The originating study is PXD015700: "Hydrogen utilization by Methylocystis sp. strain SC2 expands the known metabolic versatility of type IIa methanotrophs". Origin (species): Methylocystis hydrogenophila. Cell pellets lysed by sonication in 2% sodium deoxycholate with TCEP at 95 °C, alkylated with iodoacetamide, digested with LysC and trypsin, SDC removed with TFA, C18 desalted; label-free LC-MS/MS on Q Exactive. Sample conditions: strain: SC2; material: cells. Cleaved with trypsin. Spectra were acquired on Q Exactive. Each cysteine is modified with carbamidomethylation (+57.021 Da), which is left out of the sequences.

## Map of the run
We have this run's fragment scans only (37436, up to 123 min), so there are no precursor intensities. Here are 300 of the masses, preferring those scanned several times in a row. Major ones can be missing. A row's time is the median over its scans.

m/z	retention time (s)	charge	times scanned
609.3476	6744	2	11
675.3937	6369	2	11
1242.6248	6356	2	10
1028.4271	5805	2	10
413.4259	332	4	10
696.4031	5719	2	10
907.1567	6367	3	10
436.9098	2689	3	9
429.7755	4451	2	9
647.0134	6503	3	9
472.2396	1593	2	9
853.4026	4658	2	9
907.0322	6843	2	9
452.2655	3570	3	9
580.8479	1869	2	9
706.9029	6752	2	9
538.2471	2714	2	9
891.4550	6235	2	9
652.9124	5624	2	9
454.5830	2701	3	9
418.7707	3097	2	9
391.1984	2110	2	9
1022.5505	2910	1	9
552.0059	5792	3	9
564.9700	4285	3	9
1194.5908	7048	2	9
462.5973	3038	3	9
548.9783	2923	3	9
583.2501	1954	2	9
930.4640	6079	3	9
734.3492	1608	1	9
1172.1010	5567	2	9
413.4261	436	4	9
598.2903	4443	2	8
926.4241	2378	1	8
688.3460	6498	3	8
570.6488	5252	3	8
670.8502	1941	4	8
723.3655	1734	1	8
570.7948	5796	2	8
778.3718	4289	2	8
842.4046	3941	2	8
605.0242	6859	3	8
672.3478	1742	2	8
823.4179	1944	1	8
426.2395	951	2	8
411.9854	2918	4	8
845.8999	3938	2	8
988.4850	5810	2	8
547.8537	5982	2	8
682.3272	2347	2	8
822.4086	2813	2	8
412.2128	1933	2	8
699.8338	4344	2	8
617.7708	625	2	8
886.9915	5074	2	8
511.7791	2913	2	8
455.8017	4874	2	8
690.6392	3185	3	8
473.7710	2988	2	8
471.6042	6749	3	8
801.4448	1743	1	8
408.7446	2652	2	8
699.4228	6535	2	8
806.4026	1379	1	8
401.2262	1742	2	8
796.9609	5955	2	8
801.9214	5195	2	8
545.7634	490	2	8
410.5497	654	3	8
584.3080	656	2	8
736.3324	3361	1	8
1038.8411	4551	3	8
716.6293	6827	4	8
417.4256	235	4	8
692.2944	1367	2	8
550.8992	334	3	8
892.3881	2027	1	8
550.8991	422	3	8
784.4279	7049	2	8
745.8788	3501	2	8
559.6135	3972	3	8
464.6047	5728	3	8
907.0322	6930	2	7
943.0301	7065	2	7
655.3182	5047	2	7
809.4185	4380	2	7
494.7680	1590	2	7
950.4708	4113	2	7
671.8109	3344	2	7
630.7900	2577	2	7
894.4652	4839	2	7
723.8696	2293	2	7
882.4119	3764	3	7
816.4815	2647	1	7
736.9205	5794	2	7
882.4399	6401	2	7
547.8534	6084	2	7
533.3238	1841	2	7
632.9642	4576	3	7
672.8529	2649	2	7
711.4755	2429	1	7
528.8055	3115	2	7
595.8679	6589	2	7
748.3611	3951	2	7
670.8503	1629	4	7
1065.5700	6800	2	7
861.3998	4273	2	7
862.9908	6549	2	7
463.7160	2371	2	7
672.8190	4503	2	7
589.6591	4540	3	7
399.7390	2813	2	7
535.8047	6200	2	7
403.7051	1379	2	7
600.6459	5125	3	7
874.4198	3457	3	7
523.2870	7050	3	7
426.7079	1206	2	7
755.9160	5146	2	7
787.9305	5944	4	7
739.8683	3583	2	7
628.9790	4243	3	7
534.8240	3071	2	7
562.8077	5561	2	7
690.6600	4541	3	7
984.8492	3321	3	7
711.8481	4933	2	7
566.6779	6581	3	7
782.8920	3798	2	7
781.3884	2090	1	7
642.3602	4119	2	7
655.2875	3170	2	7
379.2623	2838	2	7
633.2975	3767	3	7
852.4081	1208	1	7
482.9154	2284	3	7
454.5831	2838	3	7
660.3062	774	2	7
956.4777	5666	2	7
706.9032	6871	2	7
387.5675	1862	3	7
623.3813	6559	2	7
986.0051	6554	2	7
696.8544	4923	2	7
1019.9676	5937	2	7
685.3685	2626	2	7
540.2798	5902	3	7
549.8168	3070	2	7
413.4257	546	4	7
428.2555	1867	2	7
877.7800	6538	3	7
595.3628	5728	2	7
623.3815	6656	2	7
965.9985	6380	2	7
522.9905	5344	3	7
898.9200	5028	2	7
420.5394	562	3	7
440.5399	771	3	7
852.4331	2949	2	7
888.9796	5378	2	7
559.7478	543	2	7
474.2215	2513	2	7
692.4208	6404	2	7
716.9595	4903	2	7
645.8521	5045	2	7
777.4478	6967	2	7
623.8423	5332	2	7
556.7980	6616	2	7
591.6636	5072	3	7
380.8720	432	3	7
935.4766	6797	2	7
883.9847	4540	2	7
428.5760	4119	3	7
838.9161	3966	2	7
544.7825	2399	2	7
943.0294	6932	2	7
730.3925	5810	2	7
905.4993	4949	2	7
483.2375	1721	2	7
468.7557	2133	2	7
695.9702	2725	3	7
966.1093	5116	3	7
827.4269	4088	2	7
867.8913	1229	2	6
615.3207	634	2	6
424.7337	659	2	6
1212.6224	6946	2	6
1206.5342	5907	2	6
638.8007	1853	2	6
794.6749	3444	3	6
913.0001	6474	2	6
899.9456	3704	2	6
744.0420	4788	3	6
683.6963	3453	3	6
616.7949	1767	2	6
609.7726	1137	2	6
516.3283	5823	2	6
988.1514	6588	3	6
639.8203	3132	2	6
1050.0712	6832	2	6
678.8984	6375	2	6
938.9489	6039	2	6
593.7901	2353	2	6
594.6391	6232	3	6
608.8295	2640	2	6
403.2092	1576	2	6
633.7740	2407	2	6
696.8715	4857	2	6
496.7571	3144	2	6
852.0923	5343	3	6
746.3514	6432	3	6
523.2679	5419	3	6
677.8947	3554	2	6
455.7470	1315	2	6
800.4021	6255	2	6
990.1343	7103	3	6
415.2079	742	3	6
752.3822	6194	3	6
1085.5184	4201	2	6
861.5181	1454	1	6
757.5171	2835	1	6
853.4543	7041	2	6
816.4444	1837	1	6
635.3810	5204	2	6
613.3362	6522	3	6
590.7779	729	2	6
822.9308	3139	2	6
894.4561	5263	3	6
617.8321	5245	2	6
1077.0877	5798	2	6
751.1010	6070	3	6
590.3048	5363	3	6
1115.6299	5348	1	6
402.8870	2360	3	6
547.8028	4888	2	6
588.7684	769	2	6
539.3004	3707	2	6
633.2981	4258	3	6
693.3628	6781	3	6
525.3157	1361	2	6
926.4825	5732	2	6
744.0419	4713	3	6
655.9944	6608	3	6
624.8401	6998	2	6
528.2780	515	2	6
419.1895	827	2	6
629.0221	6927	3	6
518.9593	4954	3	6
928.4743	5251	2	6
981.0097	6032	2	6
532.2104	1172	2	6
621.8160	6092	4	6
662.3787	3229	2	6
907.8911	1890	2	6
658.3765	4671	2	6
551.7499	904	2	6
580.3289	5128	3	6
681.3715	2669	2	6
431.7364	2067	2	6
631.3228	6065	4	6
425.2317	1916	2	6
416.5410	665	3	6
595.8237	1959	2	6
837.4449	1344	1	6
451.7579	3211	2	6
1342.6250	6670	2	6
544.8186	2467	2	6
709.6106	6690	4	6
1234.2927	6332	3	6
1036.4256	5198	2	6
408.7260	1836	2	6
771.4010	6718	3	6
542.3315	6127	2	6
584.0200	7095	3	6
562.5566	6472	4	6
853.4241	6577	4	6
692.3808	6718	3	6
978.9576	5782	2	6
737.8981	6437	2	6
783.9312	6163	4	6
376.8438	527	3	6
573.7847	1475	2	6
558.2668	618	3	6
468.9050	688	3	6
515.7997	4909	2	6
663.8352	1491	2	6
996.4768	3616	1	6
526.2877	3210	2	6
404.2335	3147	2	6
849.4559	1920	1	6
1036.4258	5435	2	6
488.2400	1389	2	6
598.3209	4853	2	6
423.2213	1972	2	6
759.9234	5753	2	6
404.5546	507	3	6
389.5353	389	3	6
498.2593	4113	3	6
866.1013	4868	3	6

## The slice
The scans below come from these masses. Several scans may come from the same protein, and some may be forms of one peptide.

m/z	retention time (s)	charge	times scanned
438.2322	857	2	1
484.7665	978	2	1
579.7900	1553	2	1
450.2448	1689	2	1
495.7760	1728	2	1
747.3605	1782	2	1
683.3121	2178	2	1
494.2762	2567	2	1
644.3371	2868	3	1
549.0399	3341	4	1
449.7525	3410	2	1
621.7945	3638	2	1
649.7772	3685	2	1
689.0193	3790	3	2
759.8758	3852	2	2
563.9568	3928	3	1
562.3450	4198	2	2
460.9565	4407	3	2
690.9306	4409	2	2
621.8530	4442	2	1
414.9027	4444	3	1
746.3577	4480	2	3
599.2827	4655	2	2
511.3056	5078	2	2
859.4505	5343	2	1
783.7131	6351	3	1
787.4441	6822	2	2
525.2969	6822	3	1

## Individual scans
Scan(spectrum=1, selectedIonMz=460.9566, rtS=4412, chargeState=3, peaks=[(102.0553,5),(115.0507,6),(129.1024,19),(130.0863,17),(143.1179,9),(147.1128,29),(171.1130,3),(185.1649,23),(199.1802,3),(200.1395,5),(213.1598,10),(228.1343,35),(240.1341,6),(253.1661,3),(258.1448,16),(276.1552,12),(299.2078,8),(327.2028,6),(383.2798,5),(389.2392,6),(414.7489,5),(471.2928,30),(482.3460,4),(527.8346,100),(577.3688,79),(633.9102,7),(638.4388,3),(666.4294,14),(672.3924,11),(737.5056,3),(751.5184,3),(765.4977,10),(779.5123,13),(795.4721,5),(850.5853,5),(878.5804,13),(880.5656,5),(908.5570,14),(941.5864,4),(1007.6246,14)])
Assignment: GGLVLLRPSVLEK
ID confidence: 0.99
From: Crp/Fnr family transcriptional regulator (F7D13_15935, A0ABX6EM19, Methylocystis rosea)
Peak assignments: immonium E = 102.06; b2 = 115.05; y1-H2O = 129.10; y1-NH3 = 130.09; GL-CO internal = 143.12; y1 = 147.11; GL internal = 171.11; LV-CO internal = 185.16; a3 = 200.14; LV internal = 213.16; b3 = 228.13; y2-H2O = 258.14; y2 = 276.16; a4 = 299.21; b4 = 327.20; LLR internal = 383.28; y3 = 389.24; y7^2 = 414.75; y8^2 = 471.29; VLLR internal = 482.35; y9^2 = 527.83; y10^2 = 577.37; y11^2 = 633.91; y6 = 672.39; y8 = 941.59

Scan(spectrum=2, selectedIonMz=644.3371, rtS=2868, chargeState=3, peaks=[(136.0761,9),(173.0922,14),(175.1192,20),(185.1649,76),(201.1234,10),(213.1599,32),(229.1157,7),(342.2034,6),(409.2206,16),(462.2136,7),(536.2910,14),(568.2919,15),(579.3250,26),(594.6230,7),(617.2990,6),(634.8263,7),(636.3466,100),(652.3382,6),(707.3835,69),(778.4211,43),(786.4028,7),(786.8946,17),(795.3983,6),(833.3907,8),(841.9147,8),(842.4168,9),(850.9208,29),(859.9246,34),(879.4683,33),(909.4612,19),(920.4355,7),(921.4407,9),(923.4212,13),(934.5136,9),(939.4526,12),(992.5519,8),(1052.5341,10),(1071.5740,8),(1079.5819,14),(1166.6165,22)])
Assignment: IVEQGTH[Oxidation]ASLTAAGGLYAR
ID confidence: 0.50
From: ATP-binding cassette domain-containing protein (EHO51_08660, A0A3G8M5Y4, Methylocystis rosea), if the peptide is right
Peak assignments: immonium Y = 136.08; TA internal = 173.09; y1 = 175.12; a2 = 185.16; SL internal = 201.12; b2 = 213.16; b3 = 342.20; y3 = 409.22; b11-H2O^2 = 568.29; y5 = 579.33; y6 = 636.35; y13^2 = 652.34; y7 = 707.38; y8 = 778.42; y16-H2O^2 = 786.40; y16-NH3^2 = 786.89; y16^2 = 795.40; y17-H2O^2 = 850.92; y17^2 = 859.92; y9 = 879.47; y18^2 = 909.46; b9-H2O = 921.44; b9 = 939.45; y10 = 992.55; b10 = 1052.53; y11 = 1079.58

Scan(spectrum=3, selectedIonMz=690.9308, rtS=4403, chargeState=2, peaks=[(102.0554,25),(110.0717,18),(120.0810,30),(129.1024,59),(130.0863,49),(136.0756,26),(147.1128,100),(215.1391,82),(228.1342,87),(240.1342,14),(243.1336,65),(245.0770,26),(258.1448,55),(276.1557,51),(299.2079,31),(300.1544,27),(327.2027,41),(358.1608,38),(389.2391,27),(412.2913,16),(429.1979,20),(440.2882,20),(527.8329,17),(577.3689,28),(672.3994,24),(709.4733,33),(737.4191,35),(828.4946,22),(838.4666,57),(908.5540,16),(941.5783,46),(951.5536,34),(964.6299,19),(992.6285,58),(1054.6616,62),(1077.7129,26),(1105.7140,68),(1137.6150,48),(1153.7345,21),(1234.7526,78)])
Same neutral mass as scan 1, in a different charge state and at about the same time. Recurring here: scan 1's b4, y1, y2, y3, y6, y8, y9^2 and y10^2.
Assignment: GGLVLLRPSVLEK
ID confidence: 0.99
From: Crp/Fnr family transcriptional regulator (F7D13_15935, A0ABX6EM19, Methylocystis rosea)
Peak assignments: immonium E = 102.06; y1-H2O = 129.10; y1-NH3 = 130.09; y1 = 147.11; b3 = 228.13; y2-H2O = 258.14; y2 = 276.16; a4 = 299.21; b4 = 327.20; y3 = 389.24; a5 = 412.29; b5 = 440.29; y9^2 = 527.83; y10^2 = 577.37; y6 = 672.40; b7 = 709.47; y7 = 828.49; y8 = 941.58; a10 = 964.63; b10 = 992.63; y9 = 1054.66; a11 = 1077.71; b11 = 1105.71; y10 = 1153.73; b12 = 1234.75
Probably mixed in: LEGELTGGVYTLK, 2+, precursor 690.38. Ions: b2 = 243.13; b3 = 300.15; b4 = 429.20; y7 = 737.42; y8 = 838.47; y9 = 951.55; y11 = 1137.62

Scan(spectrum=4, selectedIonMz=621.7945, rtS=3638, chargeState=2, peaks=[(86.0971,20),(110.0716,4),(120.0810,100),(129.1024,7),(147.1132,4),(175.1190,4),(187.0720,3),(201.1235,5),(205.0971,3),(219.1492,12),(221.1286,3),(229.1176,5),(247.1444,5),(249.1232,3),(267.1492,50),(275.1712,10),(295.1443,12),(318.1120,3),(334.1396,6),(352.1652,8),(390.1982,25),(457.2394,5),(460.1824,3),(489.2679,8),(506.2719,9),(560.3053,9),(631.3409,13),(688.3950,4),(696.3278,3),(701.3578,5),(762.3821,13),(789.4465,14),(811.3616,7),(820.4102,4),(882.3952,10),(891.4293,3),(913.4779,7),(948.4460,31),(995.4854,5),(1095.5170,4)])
Assignment: FFGEMAAVDGAK
ID confidence: 0.99
From: Crp/Fnr family transcriptional regulator (F7D13_15935, A0ABX6EM19, Methylocystis rosea)
Peak assignments: immonium F = 120.08; y1-H2O = 129.10; y1 = 147.11; GE internal = 187.07; y2-NH3 = 201.12; FG internal = 205.10; a2 = 267.15; y3 = 275.17; b2 = 295.14; GEM internal = 318.11; FGE internal = 334.14; b3 = 352.17; y4 = 390.20; y5 = 489.27; y6 = 560.31; y7 = 631.34; y8 = 762.38; y9 = 891.43; y10 = 948.45; y11 = 1095.52

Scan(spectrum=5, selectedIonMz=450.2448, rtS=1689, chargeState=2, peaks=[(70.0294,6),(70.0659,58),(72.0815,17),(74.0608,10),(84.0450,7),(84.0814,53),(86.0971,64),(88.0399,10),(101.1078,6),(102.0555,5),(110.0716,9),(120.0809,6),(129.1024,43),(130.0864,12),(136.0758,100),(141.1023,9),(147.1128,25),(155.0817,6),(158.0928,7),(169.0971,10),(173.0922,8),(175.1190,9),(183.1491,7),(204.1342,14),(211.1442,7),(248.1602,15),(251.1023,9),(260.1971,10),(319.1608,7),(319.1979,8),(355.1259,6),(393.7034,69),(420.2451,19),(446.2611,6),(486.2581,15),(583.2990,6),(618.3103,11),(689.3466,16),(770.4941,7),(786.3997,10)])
Assignment: IPAGIEDGK
ID confidence: 0.99
From: J domain-containing protein (F7D13_11130, A0ABX6EKF7, Methylocystis rosea)
Peak assignments: immonium P = 70.07; immonium E-H2O = 84.05; immonium K-NH3 = 84.08; immonium L/I = 86.10; immonium D = 88.04; immonium K = 101.11; immonium E = 102.06; y1-H2O = 129.10; y1-NH3 = 130.09; PA-CO internal = 141.10; y1 = 147.11; PA internal = 169.10; a2 = 183.15; y2 = 204.13; b2 = 211.14; y3 = 319.16; y8^2 = 393.70; y6 = 618.31; y7 = 689.35; y8 = 786.40

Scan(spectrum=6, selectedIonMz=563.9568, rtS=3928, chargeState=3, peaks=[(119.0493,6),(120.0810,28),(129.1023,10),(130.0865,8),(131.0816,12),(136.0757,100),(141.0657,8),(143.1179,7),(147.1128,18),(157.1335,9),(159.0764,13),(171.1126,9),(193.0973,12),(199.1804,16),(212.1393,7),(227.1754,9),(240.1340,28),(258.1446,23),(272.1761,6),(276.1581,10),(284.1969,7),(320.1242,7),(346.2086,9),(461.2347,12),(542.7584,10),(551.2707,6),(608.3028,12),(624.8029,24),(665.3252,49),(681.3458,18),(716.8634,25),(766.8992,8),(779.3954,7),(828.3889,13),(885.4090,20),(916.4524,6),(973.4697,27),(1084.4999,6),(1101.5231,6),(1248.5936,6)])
Assignment: GTVALFQGHNEFIEK
ID confidence: 0.99
From: Alpha/beta hydrolase (F7D13_15525, A0ABX6EMH5, Methylocystis rosea)
Peak assignments: immonium F = 120.08; y1-H2O = 129.10; y1-NH3 = 130.09; a2 = 131.08; b2-H2O = 141.07; VA-CO internal = 143.12; y1 = 147.11; b2 = 159.08; VA internal = 171.11; b3-H2O = 240.13; b3 = 258.14; y2 = 276.16; VAL internal = 284.20; y9-NH3^2 = 542.76; y9^2 = 551.27; y10^2 = 624.80; y11^2 = 681.35; y12^2 = 716.86; y6 = 779.40; y7 = 916.45; y8 = 973.47; y9-NH3 = 1084.50; y9 = 1101.52; y10 = 1248.59

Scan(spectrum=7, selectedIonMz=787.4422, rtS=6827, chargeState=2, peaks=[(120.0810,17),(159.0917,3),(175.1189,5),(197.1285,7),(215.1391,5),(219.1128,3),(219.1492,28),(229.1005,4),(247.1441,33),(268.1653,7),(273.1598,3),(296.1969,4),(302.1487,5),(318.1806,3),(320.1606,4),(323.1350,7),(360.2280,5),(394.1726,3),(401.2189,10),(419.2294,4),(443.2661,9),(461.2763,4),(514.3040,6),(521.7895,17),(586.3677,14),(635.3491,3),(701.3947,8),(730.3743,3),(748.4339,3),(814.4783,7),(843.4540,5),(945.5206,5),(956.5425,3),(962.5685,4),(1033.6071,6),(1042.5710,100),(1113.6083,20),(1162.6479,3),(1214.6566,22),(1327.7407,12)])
Assignment: FVLTAPMIDLANLR
ID confidence: 0.99
From: Alpha/beta hydrolase (F7D13_15525, A0ABX6EMH5, Methylocystis rosea)
Peak assignments: immonium F = 120.08; y1 = 175.12; LT-H2O internal = 197.13; LT internal = 215.14; a2 = 219.15; PM internal = 229.10; b2 = 247.14; b3 = 360.23; b4-H2O = 443.27; b4 = 461.28; b5-H2O = 514.30; y9^2 = 521.79; y5 = 586.37; y6 = 701.39; y7 = 814.48; y8 = 945.52; y9 = 1042.57; y10 = 1113.61; y11 = 1214.66; y12 = 1327.74

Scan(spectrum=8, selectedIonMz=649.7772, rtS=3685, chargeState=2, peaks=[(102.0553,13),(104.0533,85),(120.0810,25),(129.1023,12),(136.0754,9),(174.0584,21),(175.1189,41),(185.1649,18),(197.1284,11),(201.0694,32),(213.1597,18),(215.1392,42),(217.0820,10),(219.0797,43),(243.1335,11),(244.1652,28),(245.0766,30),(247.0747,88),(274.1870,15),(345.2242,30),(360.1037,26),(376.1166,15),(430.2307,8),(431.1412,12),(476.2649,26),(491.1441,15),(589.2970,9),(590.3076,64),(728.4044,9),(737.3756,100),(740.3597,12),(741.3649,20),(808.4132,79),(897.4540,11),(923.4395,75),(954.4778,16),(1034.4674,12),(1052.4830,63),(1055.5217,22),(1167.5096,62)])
Assignment: MDEDAFNMAVR
ID confidence: 0.99
From: Uncharacterized protein (EHO51_10700, A0A3G8M6E9, Methylocystis rosea)
Peak assignments: immonium E = 102.06; immonium M = 104.05; immonium F = 120.08; y1 = 175.12; DE-CO internal = 217.08; a2 = 219.08; DE internal = 245.08; b2 = 247.07; y2 = 274.19; y3 = 345.22; DED internal = 360.10; b3 = 376.12; DEDA internal = 431.14; y4 = 476.26; b4 = 491.14; y5 = 590.31; y6 = 737.38; y7 = 808.41; y8 = 923.44; y9-H2O = 1034.47; y9 = 1052.48; y10 = 1167.51

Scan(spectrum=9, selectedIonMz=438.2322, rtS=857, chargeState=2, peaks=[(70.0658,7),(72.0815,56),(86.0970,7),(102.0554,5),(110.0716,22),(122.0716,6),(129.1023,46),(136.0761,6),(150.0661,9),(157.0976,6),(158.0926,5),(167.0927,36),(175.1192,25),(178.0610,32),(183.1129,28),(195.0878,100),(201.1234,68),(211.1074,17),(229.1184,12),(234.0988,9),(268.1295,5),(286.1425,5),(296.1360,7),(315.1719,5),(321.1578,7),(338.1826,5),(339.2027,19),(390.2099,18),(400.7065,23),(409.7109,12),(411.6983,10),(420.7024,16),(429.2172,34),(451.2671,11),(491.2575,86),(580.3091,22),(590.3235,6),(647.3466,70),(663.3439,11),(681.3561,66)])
Assignment: EVGVTSQR
ID confidence: 0.99
From: Uncharacterized protein (EHO51_10700, A0A3G8M6E9, Methylocystis rosea)
Peak assignments: immonium V = 72.08; a1 = 102.06; VG-CO internal = 129.10; VG internal = 157.10; y1-NH3 = 158.09; y1 = 175.12; a2 = 201.12; b2-H2O = 211.11; b2 = 229.12; b3-H2O = 268.13; b3 = 286.14; y6-H2O^2 = 315.17; y3 = 390.21; y4 = 491.26; y5 = 590.32; y6 = 647.35

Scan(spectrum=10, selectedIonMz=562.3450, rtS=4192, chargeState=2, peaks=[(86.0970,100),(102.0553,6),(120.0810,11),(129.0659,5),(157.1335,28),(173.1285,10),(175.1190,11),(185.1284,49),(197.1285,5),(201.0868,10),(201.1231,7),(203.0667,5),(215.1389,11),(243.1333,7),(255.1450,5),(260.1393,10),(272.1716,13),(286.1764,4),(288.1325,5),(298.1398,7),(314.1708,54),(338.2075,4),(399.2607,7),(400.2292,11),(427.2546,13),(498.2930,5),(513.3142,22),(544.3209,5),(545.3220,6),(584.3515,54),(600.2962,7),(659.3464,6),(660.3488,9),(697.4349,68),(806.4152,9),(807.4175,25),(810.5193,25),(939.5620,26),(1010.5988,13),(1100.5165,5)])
Assignment: IAEILAIQPR
ID confidence: 0.99
From: ATP-binding cassette domain-containing protein (EHO51_08660, A0A3G8M5Y4, Methylocystis rosea)
Peak assignments: immonium L/I = 86.10; immonium E = 102.06; a2 = 157.13; y1 = 175.12; b2 = 185.13; AE internal = 201.09; EI-CO internal = 215.14; EI internal = 243.13; y2-NH3 = 255.15; y2 = 272.17; a3 = 286.18; b3 = 314.17; a4 = 399.26; y3 = 400.23; b4 = 427.25; y4 = 513.31; y5 = 584.35; y6 = 697.43; y7 = 810.52; y8 = 939.56; y9 = 1010.60

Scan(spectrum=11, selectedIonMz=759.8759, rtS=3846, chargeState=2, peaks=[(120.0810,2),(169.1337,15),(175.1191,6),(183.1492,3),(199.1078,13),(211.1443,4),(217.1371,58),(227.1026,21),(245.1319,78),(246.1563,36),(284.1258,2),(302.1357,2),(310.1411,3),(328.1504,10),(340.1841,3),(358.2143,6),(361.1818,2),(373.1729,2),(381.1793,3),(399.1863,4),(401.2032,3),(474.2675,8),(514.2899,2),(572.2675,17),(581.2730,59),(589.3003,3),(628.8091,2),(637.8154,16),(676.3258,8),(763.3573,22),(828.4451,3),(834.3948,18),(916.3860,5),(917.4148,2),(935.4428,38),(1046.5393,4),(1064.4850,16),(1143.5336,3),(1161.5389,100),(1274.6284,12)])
Assignment: IMLPETASSDLDAR
ID confidence: 0.99
From: J domain-containing protein (F7D13_11130, A0ABX6EKF7, Methylocystis rosea)
Peak assignments: y1 = 175.12; LP-CO internal = 183.15; PE-CO internal = 199.11; LP internal = 211.14; a2 = 217.14; PE internal = 227.10; b2 = 245.13; y2 = 246.16; ETA-H2O internal = 284.13; ETA internal = 302.14; PET-H2O internal = 310.14; PET internal = 328.15; LPE internal = 340.18; b3 = 358.21; y3 = 361.18; PETA internal = 399.19; y4 = 474.27; y5-NH3 = 572.27; y11^2 = 581.27; y5 = 589.30; y12-H2O^2 = 628.81; y12^2 = 637.82; y6 = 676.33; y7 = 763.36; y8 = 834.39; y9 = 935.44; y10 = 1064.49; y11-H2O = 1143.53; y11 = 1161.54; y12 = 1274.63

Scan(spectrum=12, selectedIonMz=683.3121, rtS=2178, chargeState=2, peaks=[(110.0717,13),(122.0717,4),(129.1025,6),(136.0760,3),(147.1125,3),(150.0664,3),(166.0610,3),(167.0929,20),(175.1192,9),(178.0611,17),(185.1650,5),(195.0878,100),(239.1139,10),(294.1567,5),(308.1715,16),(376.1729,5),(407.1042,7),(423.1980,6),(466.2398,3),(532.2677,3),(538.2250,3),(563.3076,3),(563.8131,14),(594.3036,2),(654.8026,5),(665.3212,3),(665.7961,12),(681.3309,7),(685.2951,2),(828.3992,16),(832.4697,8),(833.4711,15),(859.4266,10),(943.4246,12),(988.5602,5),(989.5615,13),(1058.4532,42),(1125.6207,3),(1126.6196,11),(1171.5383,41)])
Assignment: GHIDDFSQYQR
ID confidence: 0.99
From: Alpha/beta hydrolase (F7D13_15525, A0ABX6EMH5, Methylocystis rosea)
Peak assignments: immonium H = 110.07; immonium Y = 136.08; a2 = 167.09; y1 = 175.12; b2 = 195.09; b3 = 308.17; b4 = 423.20; y3 = 466.24; b5 = 538.23; y4 = 594.30; y10^2 = 654.80; y5 = 681.33; b6 = 685.30; y6 = 828.40; y7 = 943.42; y8 = 1058.45; y9 = 1171.54
Probably mixed in: THHGVPVFNTVR, 2+, precursor 682.36. Ions: b2 = 239.11; b3 = 376.17; y7 = 832.47; y9 = 988.56; y10 = 1125.62

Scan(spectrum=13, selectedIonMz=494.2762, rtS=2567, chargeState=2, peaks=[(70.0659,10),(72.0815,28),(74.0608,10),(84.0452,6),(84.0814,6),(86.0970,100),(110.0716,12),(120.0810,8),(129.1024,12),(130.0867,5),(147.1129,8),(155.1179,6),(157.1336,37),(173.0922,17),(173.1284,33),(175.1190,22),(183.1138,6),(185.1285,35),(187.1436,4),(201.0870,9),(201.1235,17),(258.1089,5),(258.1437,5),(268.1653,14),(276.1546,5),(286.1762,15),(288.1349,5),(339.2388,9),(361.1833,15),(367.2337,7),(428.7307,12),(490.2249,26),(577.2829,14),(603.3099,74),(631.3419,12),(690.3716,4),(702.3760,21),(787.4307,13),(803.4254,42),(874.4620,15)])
Assignment: LATVLEADR
ID confidence: 0.99
From: ATP-binding cassette domain-containing protein (EHO51_08660, A0A3G8M5Y4, Methylocystis rosea)
Peak assignments: immonium V = 72.08; immonium T = 74.06; immonium E-H2O = 84.05; immonium L/I = 86.10; a2 = 157.13; AT internal = 173.09; TV-CO internal = 173.13; y1 = 175.12; TV-H2O internal = 183.11; b2 = 185.13; EA internal = 201.09; TV internal = 201.12; b3-H2O = 268.17; b3 = 286.18; y3 = 361.18; b4-H2O = 367.23; y8-H2O^2 = 428.73; y4 = 490.22; y5 = 603.31; y6 = 702.38; y7 = 803.43; y8 = 874.46

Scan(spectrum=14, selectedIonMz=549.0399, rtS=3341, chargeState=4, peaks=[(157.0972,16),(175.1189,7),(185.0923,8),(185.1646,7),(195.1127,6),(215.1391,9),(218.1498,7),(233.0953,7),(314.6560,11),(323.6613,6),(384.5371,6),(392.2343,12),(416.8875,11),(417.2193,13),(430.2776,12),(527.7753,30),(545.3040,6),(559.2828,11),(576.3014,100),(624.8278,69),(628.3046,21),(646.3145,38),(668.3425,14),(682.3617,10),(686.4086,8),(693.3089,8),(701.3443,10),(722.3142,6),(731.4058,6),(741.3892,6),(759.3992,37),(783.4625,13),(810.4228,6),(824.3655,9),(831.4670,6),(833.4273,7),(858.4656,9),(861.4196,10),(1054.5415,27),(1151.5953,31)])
Assignment: KGSTGQSIVSPPPFQHDLAAR
ID confidence: 0.99
From: Crp/Fnr family transcriptional regulator (F7D13_15935, A0ABX6EM19, Methylocystis rosea)
Peak assignments: SP-CO internal = 157.10; y1 = 175.12; SP internal = 185.09; PP internal = 195.11; b7-H2O^2 = 314.66; b7^2 = 323.66; y10^3 = 384.54; y11^3 = 416.89; y11^3+i = 417.22; y4 = 430.28; y9^2 = 527.78; y5 = 545.30; b6 = 559.28; y10^2 = 576.30; y11^2 = 624.83; b7-H2O = 628.30; b7 = 646.31; y12^2 = 668.34; y6 = 682.36; a8 = 731.41; b8-H2O = 741.39; b8 = 759.40; y7 = 810.42; b9 = 858.47; y9 = 1054.54; y10 = 1151.60

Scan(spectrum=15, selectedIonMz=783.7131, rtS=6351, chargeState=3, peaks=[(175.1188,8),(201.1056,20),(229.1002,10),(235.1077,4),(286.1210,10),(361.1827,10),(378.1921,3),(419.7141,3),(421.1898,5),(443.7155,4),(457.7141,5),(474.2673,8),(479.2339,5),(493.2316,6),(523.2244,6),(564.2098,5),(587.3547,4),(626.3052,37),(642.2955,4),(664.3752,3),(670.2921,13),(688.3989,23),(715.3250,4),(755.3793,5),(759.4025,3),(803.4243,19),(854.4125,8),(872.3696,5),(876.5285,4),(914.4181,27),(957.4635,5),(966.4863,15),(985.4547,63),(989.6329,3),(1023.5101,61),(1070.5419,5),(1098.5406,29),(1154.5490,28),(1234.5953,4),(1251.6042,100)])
Assignment: AQAHDFIMALPMGYDTLLGER
ID confidence: 0.99
From: ATP-binding cassette domain-containing protein (EHO51_08660, A0A3G8M5Y4, Methylocystis rosea)
Peak assignments: y1 = 175.12; PM-CO internal = 201.11; PM internal = 229.10; PMG internal = 286.12; y3 = 361.18; b8^2 = 457.71; y4 = 474.27; b9^2 = 493.23; b5 = 523.22; PMGYD internal = 564.21; y5 = 587.35; y11^2 = 626.31; a6 = 642.30; b6 = 670.29; y6 = 688.40; y7 = 803.42; b8 = 914.42; a9 = 957.46; y8 = 966.49; b9 = 985.45; y9 = 1023.51; a10 = 1070.54; b10 = 1098.54; y10 = 1154.55; y11 = 1251.60

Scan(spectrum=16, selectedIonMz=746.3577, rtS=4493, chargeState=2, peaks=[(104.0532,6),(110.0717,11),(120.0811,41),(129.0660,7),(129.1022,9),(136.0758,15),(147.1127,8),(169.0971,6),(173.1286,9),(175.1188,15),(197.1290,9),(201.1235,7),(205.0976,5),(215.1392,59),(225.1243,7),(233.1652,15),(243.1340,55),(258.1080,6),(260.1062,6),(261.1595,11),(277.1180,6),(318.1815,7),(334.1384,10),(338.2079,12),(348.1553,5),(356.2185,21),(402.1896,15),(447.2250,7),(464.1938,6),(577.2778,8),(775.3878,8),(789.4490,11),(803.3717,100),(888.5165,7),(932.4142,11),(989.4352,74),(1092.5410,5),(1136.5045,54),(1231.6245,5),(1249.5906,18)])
Assignment: EILFGEPEICER
ID confidence: 0.99
From: Crp/Fnr family transcriptional regulator (F7D13_15935, A0ABX6EM19, Methylocystis rosea)
Peak assignments: immonium F = 120.08; y1 = 175.12; FG internal = 205.10; a2 = 215.14; b2-H2O = 225.12; LF-CO internal = 233.17; b2 = 243.13; LF internal = 261.16; LFG internal = 318.18; FGE internal = 334.14; b3-H2O = 338.21; b3 = 356.22; y6^2 = 402.19; LFGE internal = 447.23; y3 = 464.19; y4 = 577.28; y6 = 803.37; y7 = 932.41; y8 = 989.44; y9 = 1136.50; y10 = 1249.59

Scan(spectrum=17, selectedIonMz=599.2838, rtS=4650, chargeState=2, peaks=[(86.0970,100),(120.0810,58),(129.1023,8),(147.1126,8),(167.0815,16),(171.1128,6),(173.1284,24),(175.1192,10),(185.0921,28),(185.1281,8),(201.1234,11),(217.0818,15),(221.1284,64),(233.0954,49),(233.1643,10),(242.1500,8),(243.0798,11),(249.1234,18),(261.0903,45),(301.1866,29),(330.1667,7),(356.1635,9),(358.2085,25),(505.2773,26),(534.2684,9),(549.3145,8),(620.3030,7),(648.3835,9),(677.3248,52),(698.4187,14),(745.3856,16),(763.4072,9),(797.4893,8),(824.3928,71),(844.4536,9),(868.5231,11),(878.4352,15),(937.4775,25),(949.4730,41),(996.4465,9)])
Assignment: EMIFGDFGPGK
ID confidence: 0.99
From: Crp/Fnr family transcriptional regulator (F7D13_15935, A0ABX6EM19, Methylocystis rosea)
Peak assignments: immonium L/I = 86.10; immonium F = 120.08; y1-H2O = 129.10; y1 = 147.11; a2 = 233.10; b2-H2O = 243.08; b2 = 261.09; y3 = 301.19; b3-H2O = 356.16; y4 = 358.21; y5 = 505.28; y6 = 620.30; y7 = 677.32; y8 = 824.39; y9 = 937.48
Probably mixed in: TFADDVINFR, 2+, precursor 599.30. Ions: y1 = 175.12; b2 = 249.12; y4 = 549.31; y5 = 648.38; y6 = 763.41; y7 = 878.44; y8 = 949.47

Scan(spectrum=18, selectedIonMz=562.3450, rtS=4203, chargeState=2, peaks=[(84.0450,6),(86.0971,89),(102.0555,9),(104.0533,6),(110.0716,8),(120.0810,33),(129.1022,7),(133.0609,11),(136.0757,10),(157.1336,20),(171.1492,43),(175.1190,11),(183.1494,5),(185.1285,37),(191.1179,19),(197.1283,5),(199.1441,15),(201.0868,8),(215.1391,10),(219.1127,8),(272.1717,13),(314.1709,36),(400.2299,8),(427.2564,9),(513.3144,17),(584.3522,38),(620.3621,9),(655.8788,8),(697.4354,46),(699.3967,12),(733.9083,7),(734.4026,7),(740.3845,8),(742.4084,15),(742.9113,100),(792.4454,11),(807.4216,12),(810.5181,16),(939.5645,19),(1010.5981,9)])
Same precursor as scan 10 and at about the same time. Recurring here: that scan's y2, y3, y4, y5, y6, y7, y8 and y9.
Assignment: IAEILAIQPR
ID confidence: 0.99
From: ATP-binding cassette domain-containing protein (EHO51_08660, A0A3G8M5Y4, Methylocystis rosea)
Peak assignments: immonium E-H2O = 84.05; immonium L/I = 86.10; immonium E = 102.06; a2 = 157.13; y1 = 175.12; b2 = 185.13; AE internal = 201.09; y2 = 272.17; b3 = 314.17; y3 = 400.23; b4 = 427.26; y4 = 513.31; y5 = 584.35; y6 = 697.44; y7 = 810.52; y8 = 939.56; y9 = 1010.60

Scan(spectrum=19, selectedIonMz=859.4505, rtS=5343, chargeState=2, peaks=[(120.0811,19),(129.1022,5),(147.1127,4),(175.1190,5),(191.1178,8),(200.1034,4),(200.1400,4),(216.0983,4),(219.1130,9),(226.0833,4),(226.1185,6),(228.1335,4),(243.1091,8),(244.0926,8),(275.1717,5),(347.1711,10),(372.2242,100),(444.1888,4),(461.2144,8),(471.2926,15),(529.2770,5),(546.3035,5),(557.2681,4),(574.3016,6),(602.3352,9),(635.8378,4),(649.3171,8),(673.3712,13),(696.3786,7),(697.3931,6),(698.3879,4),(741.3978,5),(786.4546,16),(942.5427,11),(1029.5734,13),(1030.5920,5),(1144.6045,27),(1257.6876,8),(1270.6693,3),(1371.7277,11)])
Assignment: FAQNLDSGVLAMVPGAK
ID confidence: 0.99
From: Alpha/beta hydrolase (F7D13_15525, A0ABX6EMH5, Methylocystis rosea)
Peak assignments: immonium F = 120.08; y1-H2O = 129.10; y1 = 147.11; a2 = 191.12; AQ internal = 200.10; y2-H2O = 200.14; b2 = 219.11; PGA internal = 226.12; NL internal = 228.13; QN internal = 243.11; y3 = 275.17; b3 = 347.17; y4 = 372.22; b4-NH3 = 444.19; b4 = 461.21; y5 = 471.29; a5 = 546.30; b5-NH3 = 557.27; b5 = 574.30; y6 = 602.34; y7 = 673.37; y15-H2O^2 = 741.40; y8 = 786.45; y10 = 942.54; y11 = 1029.57; y12 = 1144.60; y13 = 1257.69; y14 = 1371.73

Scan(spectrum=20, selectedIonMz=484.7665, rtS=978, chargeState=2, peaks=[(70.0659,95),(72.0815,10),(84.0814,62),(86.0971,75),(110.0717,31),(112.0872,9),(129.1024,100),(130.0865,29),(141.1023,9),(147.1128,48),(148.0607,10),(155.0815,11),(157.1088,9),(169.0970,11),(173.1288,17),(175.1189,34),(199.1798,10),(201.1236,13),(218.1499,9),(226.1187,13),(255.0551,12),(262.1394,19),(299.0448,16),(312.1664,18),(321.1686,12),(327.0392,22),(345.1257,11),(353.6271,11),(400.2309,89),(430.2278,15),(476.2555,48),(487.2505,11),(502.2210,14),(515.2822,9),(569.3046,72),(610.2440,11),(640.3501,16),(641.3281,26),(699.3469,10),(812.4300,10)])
Assignment: RATAEAPPR
ID confidence: 0.50
From: Transcriptional regulator PpsR (ppsR, A0A3G8M8R2, Methylocystis rosea), if the peptide is right
Peak assignments: immonium P = 70.07; immonium R-NH3 = 112.09; y1-H2O = 157.11; y1 = 175.12; b3-NH3 = 312.17; b4 = 400.23; p-NH3^2 = 476.26; y5 = 569.30; y6 = 640.35; y8 = 812.43

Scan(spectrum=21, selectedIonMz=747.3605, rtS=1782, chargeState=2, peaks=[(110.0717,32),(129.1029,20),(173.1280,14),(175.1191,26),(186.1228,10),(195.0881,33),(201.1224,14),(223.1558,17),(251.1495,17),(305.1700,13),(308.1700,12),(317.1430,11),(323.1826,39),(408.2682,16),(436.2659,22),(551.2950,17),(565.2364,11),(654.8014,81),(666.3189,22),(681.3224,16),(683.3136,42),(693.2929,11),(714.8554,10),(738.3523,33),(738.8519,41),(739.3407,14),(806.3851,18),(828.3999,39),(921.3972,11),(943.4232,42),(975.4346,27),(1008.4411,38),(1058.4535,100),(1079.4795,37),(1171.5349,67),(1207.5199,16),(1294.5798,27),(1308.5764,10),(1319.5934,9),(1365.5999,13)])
Compared with scan 12, the neutral mass is about 128.10 Da heavier. Shared peaks include scan 12's y1, y5, y6, y7, y8, y9 and y10^2. Shifted by that mass: that scan's b2 to 323.18 (b3 here), b3 to 436.27 (b4 here), b4 to 551.30 (b5 here), b5 to 666.32 (b6 here).
Assignment: KGHIDDFSQYQR
ID confidence: 0.99
From: Alpha/beta hydrolase (F7D13_15525, A0ABX6EMH5, Methylocystis rosea)
Peak assignments: immonium H = 110.07; y1 = 175.12; b2 = 186.12; GH internal = 195.09; HI-CO internal = 223.16; HI internal = 251.15; b3-H2O = 305.17; GHI internal = 308.17; b3 = 323.18; a4 = 408.27; b4 = 436.27; b5 = 551.30; y10^2 = 654.80; b6 = 666.32; y5 = 681.32; y11^2 = 683.31; p-H2O^2 = 738.35; p-NH3^2 = 738.85; y6 = 828.40; y7 = 943.42; y8 = 1058.45; y9 = 1171.53; y10 = 1308.58; b11 = 1319.59; y11 = 1365.60

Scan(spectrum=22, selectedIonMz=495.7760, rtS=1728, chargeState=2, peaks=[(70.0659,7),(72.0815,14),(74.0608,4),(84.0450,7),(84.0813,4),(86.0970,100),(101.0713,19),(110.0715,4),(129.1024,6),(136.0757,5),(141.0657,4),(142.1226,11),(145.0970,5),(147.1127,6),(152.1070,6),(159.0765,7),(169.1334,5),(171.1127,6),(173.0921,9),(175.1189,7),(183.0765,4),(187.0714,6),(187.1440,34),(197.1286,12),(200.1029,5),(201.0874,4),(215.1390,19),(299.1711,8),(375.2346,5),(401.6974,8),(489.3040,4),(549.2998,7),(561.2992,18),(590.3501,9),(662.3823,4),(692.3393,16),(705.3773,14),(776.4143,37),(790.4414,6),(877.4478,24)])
Assignment: LTADTTQLK
ID confidence: 0.99
From: ATP-binding cassette domain-containing protein (EHO51_08660, A0A3G8M5Y4, Methylocystis rosea)
Peak assignments: immonium T = 74.06; immonium Q-NH3 = 84.05; immonium K-NH3 = 84.08; immonium L/I = 86.10; immonium Q = 101.07; y1-H2O = 129.10; TA-CO internal = 145.10; y1 = 147.11; AD-CO internal = 159.08; TA internal = 173.09; AD internal = 187.07; a2 = 187.14; b2-H2O = 197.13; b2 = 215.14; y4 = 489.30; y5 = 590.35; y6 = 705.38; y7 = 776.41
Probably mixed in: LGQMGETVR, 2+, precursor 495.75. Ions: b2 = 171.11; y1 = 175.12; b3 = 299.17; y3 = 375.23; y5 = 561.30; y6 = 692.34

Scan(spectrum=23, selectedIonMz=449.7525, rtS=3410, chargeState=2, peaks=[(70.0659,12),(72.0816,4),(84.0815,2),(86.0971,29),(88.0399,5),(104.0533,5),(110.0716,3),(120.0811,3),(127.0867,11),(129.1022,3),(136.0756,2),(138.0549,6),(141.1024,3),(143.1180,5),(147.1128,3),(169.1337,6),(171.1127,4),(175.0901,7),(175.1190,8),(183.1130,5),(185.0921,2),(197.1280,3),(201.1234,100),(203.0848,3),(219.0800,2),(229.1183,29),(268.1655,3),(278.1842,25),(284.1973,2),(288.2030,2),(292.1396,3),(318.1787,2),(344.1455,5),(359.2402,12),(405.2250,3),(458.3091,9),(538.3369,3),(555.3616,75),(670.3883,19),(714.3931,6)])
Assignment: DLDPVALR
ID confidence: 0.99
From: ATP-binding cassette domain-containing protein (EHO51_08660, A0A3G8M5Y4, Methylocystis rosea)
Peak assignments: immonium P = 70.07; immonium V = 72.08; immonium L/I = 86.10; a1 = 88.04; VA-CO internal = 143.12; PV-CO internal = 169.13; VA internal = 171.11; y1 = 175.12; PV internal = 197.13; a2 = 201.12; b2 = 229.12; PVA internal = 268.17; y5^2 = 278.18; VAL internal = 284.20; y2 = 288.20; b3 = 344.15; y3 = 359.24; y4 = 458.31; y5-NH3 = 538.34; y5 = 555.36; y6 = 670.39

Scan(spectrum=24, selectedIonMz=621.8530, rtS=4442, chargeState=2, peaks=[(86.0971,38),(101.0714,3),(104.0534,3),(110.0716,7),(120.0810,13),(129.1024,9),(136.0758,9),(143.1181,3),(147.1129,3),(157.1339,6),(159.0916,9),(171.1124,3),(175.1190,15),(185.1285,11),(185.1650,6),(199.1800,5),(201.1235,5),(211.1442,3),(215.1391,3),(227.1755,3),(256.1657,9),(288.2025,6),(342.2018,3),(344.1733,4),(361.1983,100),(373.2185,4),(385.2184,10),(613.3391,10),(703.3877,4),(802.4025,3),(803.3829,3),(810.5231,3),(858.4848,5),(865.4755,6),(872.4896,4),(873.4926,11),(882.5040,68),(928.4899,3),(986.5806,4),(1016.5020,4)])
Assignment: RLDVVALDWR
ID confidence: 0.90
From: Alpha/beta hydrolase (F7D13_15525, A0ABX6EMH5, Methylocystis rosea)
Peak assignments: immonium L/I = 86.10; VA-CO internal = 143.12; AL-CO internal = 157.13; immonium W = 159.09; VA internal = 171.11; y1 = 175.12; AL internal = 185.13; y2-NH3 = 344.17; y2 = 361.20; b3 = 385.22; p-NH3^2 = 613.34; y7 = 858.48; b8-NH3 = 865.48; b8 = 882.50

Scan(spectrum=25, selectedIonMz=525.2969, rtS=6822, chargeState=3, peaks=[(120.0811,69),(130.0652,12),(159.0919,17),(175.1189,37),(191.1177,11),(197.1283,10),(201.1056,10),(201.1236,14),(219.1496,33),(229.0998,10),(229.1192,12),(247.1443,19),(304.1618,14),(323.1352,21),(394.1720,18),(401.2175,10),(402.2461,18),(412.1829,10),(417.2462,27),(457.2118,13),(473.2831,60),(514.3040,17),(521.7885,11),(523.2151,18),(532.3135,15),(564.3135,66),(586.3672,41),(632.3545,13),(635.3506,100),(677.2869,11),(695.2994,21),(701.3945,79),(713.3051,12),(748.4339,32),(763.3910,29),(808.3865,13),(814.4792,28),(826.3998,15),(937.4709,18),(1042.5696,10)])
Same neutral mass as scan 7, in a different charge state and at about the same time. Recurring here: scan 7's b2, y1, y5, y6, y7, y9 and y9^2.
Assignment: FVLTAPMIDLANLR
ID confidence: 0.99
From: Alpha/beta hydrolase (F7D13_15525, A0ABX6EMH5, Methylocystis rosea)
Peak assignments: immonium F = 120.08; y1 = 175.12; PM-CO internal = 201.11; ID-CO internal = 201.12; a2 = 219.15; PM internal = 229.10; ID internal = 229.12; b2 = 247.14; y3 = 402.25; PMID internal = 457.21; y4 = 473.28; b5-H2O = 514.30; y9^2 = 521.79; b5 = 532.31; y5 = 586.37; y6 = 701.39; y7 = 814.48; y9 = 1042.57

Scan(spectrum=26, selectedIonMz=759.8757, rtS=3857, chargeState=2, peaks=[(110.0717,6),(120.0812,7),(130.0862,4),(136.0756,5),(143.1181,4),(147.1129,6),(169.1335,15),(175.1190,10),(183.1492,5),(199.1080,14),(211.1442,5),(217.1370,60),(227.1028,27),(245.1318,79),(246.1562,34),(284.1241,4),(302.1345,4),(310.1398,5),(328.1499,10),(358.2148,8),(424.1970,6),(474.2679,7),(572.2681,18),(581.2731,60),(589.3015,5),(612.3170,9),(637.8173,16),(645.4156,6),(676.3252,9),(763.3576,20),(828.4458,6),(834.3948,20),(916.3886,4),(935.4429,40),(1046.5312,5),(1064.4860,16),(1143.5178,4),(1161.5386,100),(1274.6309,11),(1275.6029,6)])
Same precursor as scan 11 and at about the same time. Shared peaks include scan 11's y7, y8, y9, y10, y11, y11^2, y12 and y12^2.
Assignment: IMLPETASSDLDAR
ID confidence: 0.99
From: J domain-containing protein (F7D13_11130, A0ABX6EKF7, Methylocystis rosea)
Peak assignments: y1 = 175.12; LP-CO internal = 183.15; PE-CO internal = 199.11; LP internal = 211.14; a2 = 217.14; PE internal = 227.10; b2 = 245.13; y2 = 246.16; ETA-H2O internal = 284.12; ETA internal = 302.13; PET-H2O internal = 310.14; PET internal = 328.15; b3 = 358.21; y4 = 474.27; y5-NH3 = 572.27; y11^2 = 581.27; y12^2 = 637.82; y6 = 676.33; y7 = 763.36; y8 = 834.39; y9 = 935.44; y10 = 1064.49; y11-H2O = 1143.52; y11 = 1161.54; y12 = 1274.63

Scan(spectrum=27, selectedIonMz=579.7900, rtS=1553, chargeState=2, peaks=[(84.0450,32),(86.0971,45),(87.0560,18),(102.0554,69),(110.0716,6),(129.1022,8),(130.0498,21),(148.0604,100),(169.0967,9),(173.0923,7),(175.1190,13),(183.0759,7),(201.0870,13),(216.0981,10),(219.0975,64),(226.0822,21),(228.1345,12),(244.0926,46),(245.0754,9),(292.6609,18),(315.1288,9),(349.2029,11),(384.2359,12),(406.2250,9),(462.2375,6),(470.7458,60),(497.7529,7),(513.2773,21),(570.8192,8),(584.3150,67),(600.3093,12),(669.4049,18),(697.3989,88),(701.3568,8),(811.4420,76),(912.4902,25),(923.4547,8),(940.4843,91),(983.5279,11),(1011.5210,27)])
Assignment: RVQEALNEAE
ID confidence: 0.99
From: Crp/Fnr family transcriptional regulator (F7D13_15935, A0ABX6EM19, Methylocystis rosea)
Peak assignments: immonium E-H2O = 84.05; immonium L/I = 86.10; immonium N = 87.06; immonium E = 102.06; y1-H2O = 130.05; y1 = 148.06; y2-H2O = 201.09; NE-CO internal = 216.10; y2 = 219.10; NE-H2O internal = 226.08; VQ internal = 228.13; NE internal = 244.09; b5^2 = 292.66; NEA internal = 315.13; b6^2 = 349.20; b3 = 384.24; b7^2 = 406.23; b8-NH3^2 = 462.24; b8^2 = 470.75; b9-NH3^2 = 497.75; b4 = 513.28; b5 = 584.32; a6 = 669.40; b6 = 697.40; b7 = 811.44; a8 = 912.49; b8-NH3 = 923.45; b8 = 940.48; a9 = 983.53; b9 = 1011.52

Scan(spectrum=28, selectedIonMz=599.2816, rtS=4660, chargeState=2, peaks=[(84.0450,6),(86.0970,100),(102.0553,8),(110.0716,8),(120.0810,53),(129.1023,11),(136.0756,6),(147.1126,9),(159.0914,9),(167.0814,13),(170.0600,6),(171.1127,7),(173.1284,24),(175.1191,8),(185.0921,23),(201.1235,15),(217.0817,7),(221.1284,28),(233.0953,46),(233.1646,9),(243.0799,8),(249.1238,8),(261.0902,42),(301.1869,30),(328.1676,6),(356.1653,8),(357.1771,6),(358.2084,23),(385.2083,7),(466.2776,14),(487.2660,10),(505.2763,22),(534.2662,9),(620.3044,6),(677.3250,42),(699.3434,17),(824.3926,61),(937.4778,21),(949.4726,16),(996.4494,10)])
Same precursor as scan 17 and at about the same time. Shared peaks include that scan's y1, y3, y4, y5, y6, y7, y8 and y9.
Assignment: EMIFGDFGPGK
ID confidence: 0.99
From: Crp/Fnr family transcriptional regulator (F7D13_15935, A0ABX6EM19, Methylocystis rosea)
Peak assignments: immonium E-H2O = 84.05; immonium L/I = 86.10; a1 = 102.06; immonium F = 120.08; y1-H2O = 129.10; y1 = 147.11; a2 = 233.10; b2-H2O = 243.08; b2 = 261.09; y3 = 301.19; b3-H2O = 356.17; y4 = 358.21; y5 = 505.28; y6 = 620.30; y7 = 677.33; y8 = 824.39; y9 = 937.48

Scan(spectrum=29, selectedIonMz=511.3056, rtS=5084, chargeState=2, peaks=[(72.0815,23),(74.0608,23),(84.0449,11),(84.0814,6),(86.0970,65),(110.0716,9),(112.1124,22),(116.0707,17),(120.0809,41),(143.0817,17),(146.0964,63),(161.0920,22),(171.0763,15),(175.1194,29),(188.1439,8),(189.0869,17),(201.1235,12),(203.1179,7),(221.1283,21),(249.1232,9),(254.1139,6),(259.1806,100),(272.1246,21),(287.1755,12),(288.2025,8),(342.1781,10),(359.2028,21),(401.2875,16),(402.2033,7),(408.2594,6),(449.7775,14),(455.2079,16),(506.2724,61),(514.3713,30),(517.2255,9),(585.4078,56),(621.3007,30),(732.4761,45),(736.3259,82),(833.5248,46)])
Assignment: STTFALLLR
ID confidence: 0.99
From: ATP-binding cassette domain-containing protein (EHO51_08660, A0A3G8M5Y4, Methylocystis rosea)
Peak assignments: immonium T = 74.06; immonium L/I = 86.10; immonium F = 120.08; a2 = 161.09; b2-H2O = 171.08; y1 = 175.12; b2 = 189.09; TF-CO internal = 221.13; TF internal = 249.12; b3-H2O = 272.12; y2 = 288.20; y3 = 401.29; y7-H2O^2 = 408.26; y4 = 514.37; y5 = 585.41; y6 = 732.48; y7 = 833.52

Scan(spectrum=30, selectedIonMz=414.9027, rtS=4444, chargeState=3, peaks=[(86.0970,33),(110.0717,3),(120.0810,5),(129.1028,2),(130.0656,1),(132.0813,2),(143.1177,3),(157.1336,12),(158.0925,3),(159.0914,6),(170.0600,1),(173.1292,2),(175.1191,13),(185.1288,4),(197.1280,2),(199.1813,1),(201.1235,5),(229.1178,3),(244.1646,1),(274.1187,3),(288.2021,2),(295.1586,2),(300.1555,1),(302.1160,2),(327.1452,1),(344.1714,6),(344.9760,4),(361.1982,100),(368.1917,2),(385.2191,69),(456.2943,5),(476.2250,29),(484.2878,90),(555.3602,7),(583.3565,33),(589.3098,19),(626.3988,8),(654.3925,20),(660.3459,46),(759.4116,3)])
Same neutral mass as scan 24, at another charge and at about the same time. Recurring here: scan 24's b3, y1 and y2.
Assignment: RLDVVALDWR
ID confidence: 0.99
From: Alpha/beta hydrolase (F7D13_15525, A0ABX6EMH5, Methylocystis rosea)
Peak assignments: immonium L/I = 86.10; AL-CO internal = 157.13; y1-NH3 = 158.09; immonium W = 159.09; y1 = 175.12; AL internal = 185.13; LD-CO internal = 201.12; LD internal = 229.12; DW-CO internal = 274.12; y4^2 = 295.16; ALD internal = 300.16; DW internal = 302.12; y2-NH3 = 344.17; y2 = 361.20; b3-NH3 = 368.19; b3 = 385.22; a4 = 456.29; y3 = 476.23; b4 = 484.29; a5 = 555.36; b5 = 583.36; y4 = 589.31; a6 = 626.40; b6 = 654.39; y5 = 660.35; y6 = 759.41

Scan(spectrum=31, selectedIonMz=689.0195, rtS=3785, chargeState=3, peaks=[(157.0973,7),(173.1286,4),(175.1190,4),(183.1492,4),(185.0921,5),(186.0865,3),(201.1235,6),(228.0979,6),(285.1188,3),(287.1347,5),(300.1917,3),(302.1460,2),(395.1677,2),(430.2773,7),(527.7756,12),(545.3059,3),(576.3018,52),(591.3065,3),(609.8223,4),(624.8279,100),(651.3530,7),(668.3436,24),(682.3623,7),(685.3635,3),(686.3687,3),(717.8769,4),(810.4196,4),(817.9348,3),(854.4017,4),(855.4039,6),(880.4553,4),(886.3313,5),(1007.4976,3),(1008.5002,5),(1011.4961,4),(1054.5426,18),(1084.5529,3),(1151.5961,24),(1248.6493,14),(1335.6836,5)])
Against scan 14, the neutral mass is about 128.09 Da lighter. The peaks in common include scan 14's y6, y7, y9, y9^2, y10, y10^2, y11^2 and y12^2.
Assignment: GSTGQSIVSPPPFQHDLAAR
ID confidence: 0.99
From: Crp/Fnr family transcriptional regulator (F7D13_15935, A0ABX6EM19, Methylocystis rosea)
Peak assignments: SP-CO internal = 157.10; SI-CO internal = 173.13; y1 = 175.12; SP internal = 185.09; GQ internal = 186.09; SI internal = 201.12; b3-H2O = 228.10; b4-H2O = 285.12; TGQ internal = 287.13; SIV internal = 300.19; y4 = 430.28; y9^2 = 527.78; y5 = 545.31; y10^2 = 576.30; y11^2 = 624.83; y12^2 = 668.34; y6 = 682.36; y13^2 = 717.88; y7 = 810.42; y15^2 = 817.93; y9 = 1054.54; y10 = 1151.60; y11 = 1248.65; y12 = 1335.68

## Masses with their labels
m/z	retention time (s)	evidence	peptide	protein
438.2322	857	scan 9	EVGVTSQR	Uncharacterized protein (A0A3G8M6E9)
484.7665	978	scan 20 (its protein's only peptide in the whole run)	RATAEAPPR (uncertain)	ppsR, if the peptide is right (rests on one peptide)
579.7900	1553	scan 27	RVQEALNEAE	Crp/Fnr family transcriptional regulator (A0ABX6EM19)
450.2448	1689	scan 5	IPAGIEDGK	J domain-containing protein (A0ABX6EKF7)
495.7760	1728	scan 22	LTADTTQLK	ATP-binding cassette domain-containing protein (A0A3G8M5Y4)
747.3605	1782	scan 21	KGHIDDFSQYQR	Alpha/beta hydrolase (A0ABX6EMH5)
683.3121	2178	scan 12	GHIDDFSQYQR	Alpha/beta hydrolase (A0ABX6EMH5)
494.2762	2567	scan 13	LATVLEADR	ATP-binding cassette domain-containing protein (A0A3G8M5Y4)
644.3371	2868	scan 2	IVEQGTH[Oxidation]ASLTAAGGLYAR (uncertain)	ATP-binding cassette domain-containing protein (A0A3G8M5Y4), if the peptide is right
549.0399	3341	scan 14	KGSTGQSIVSPPPFQHDLAAR	Crp/Fnr family transcriptional regulator (A0ABX6EM19)
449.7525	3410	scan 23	DLDPVALR	ATP-binding cassette domain-containing protein (A0A3G8M5Y4)
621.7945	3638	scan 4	FFGEMAAVDGAK	Crp/Fnr family transcriptional regulator (A0ABX6EM19)
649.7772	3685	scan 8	MDEDAFNMAVR	Uncharacterized protein (A0A3G8M6E9)
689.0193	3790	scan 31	GSTGQSIVSPPPFQHDLAAR	Crp/Fnr family transcriptional regulator (A0ABX6EM19)
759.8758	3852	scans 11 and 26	IMLPETASSDLDAR	J domain-containing protein (A0ABX6EKF7)
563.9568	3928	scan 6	GTVALFQGHNEFIEK	Alpha/beta hydrolase (A0ABX6EMH5)
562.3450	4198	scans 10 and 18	IAEILAIQPR	ATP-binding cassette domain-containing protein (A0A3G8M5Y4)
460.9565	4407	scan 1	GGLVLLRPSVLEK	Crp/Fnr family transcriptional regulator (A0ABX6EM19)
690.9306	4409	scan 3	GGLVLLRPSVLEK	Crp/Fnr family transcriptional regulator (A0ABX6EM19)
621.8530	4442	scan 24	RLDVVALDWR	Alpha/beta hydrolase (A0ABX6EMH5)
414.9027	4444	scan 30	RLDVVALDWR	Alpha/beta hydrolase (A0ABX6EMH5)
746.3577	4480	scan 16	EILFGEPEICER	Crp/Fnr family transcriptional regulator (A0ABX6EM19)
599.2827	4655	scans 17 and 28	EMIFGDFGPGK	Crp/Fnr family transcriptional regulator (A0ABX6EM19)
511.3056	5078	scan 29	STTFALLLR	ATP-binding cassette domain-containing protein (A0A3G8M5Y4)
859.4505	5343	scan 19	FAQNLDSGVLAMVPGAK	Alpha/beta hydrolase (A0ABX6EMH5)
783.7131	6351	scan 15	AQAHDFIMALPMGYDTLLGER	ATP-binding cassette domain-containing protein (A0A3G8M5Y4)
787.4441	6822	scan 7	FVLTAPMIDLANLR	Alpha/beta hydrolase (A0ABX6EMH5)
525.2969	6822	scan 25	FVLTAPMIDLANLR	Alpha/beta hydrolase (A0ABX6EMH5)

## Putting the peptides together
- Scans 1, 3, 4, 14, 16, 17, 27, 28 and 31: 7 peptides of Crp/Fnr family transcriptional regulator (F7D13_15935, A0ABX6EM19, Methylocystis rosea). These scans cover residues 65-87, 110-121, 161-181 and 207-229 of its 229 residues.
- Scans 5, 11 and 26: 2 peptides of J domain-containing protein (F7D13_11130, A0ABX6EKF7, Methylocystis rosea). These scans cover residues 191-199 and 302-315 of its 332 residues.
- Scans 6, 7, 12, 19, 21, 24, 25 and 30: 6 peptides of Alpha/beta hydrolase (F7D13_15525, A0ABX6EMH5, Methylocystis rosea). These scans cover residues 42-56, 68-77, 91-102, 145-158 and 270-286 of its 315 residues.
- Scans 8 and 9: 2 peptides of Uncharacterized protein (EHO51_10700, A0A3G8M6E9, Methylocystis rosea). These scans cover residues 1-11 and 16-23 of its 63 residues.
- Scans 10, 13, 15, 18, 22, 23 and 29: 6 peptides of ATP-binding cassette domain-containing protein (EHO51_08660, A0A3G8M5Y4, Methylocystis rosea). These scans cover residues 144-152, 334-343, 403-411, 429-436, 476-496 and 558-566 of its 608 residues. Scan 2 may belong here too.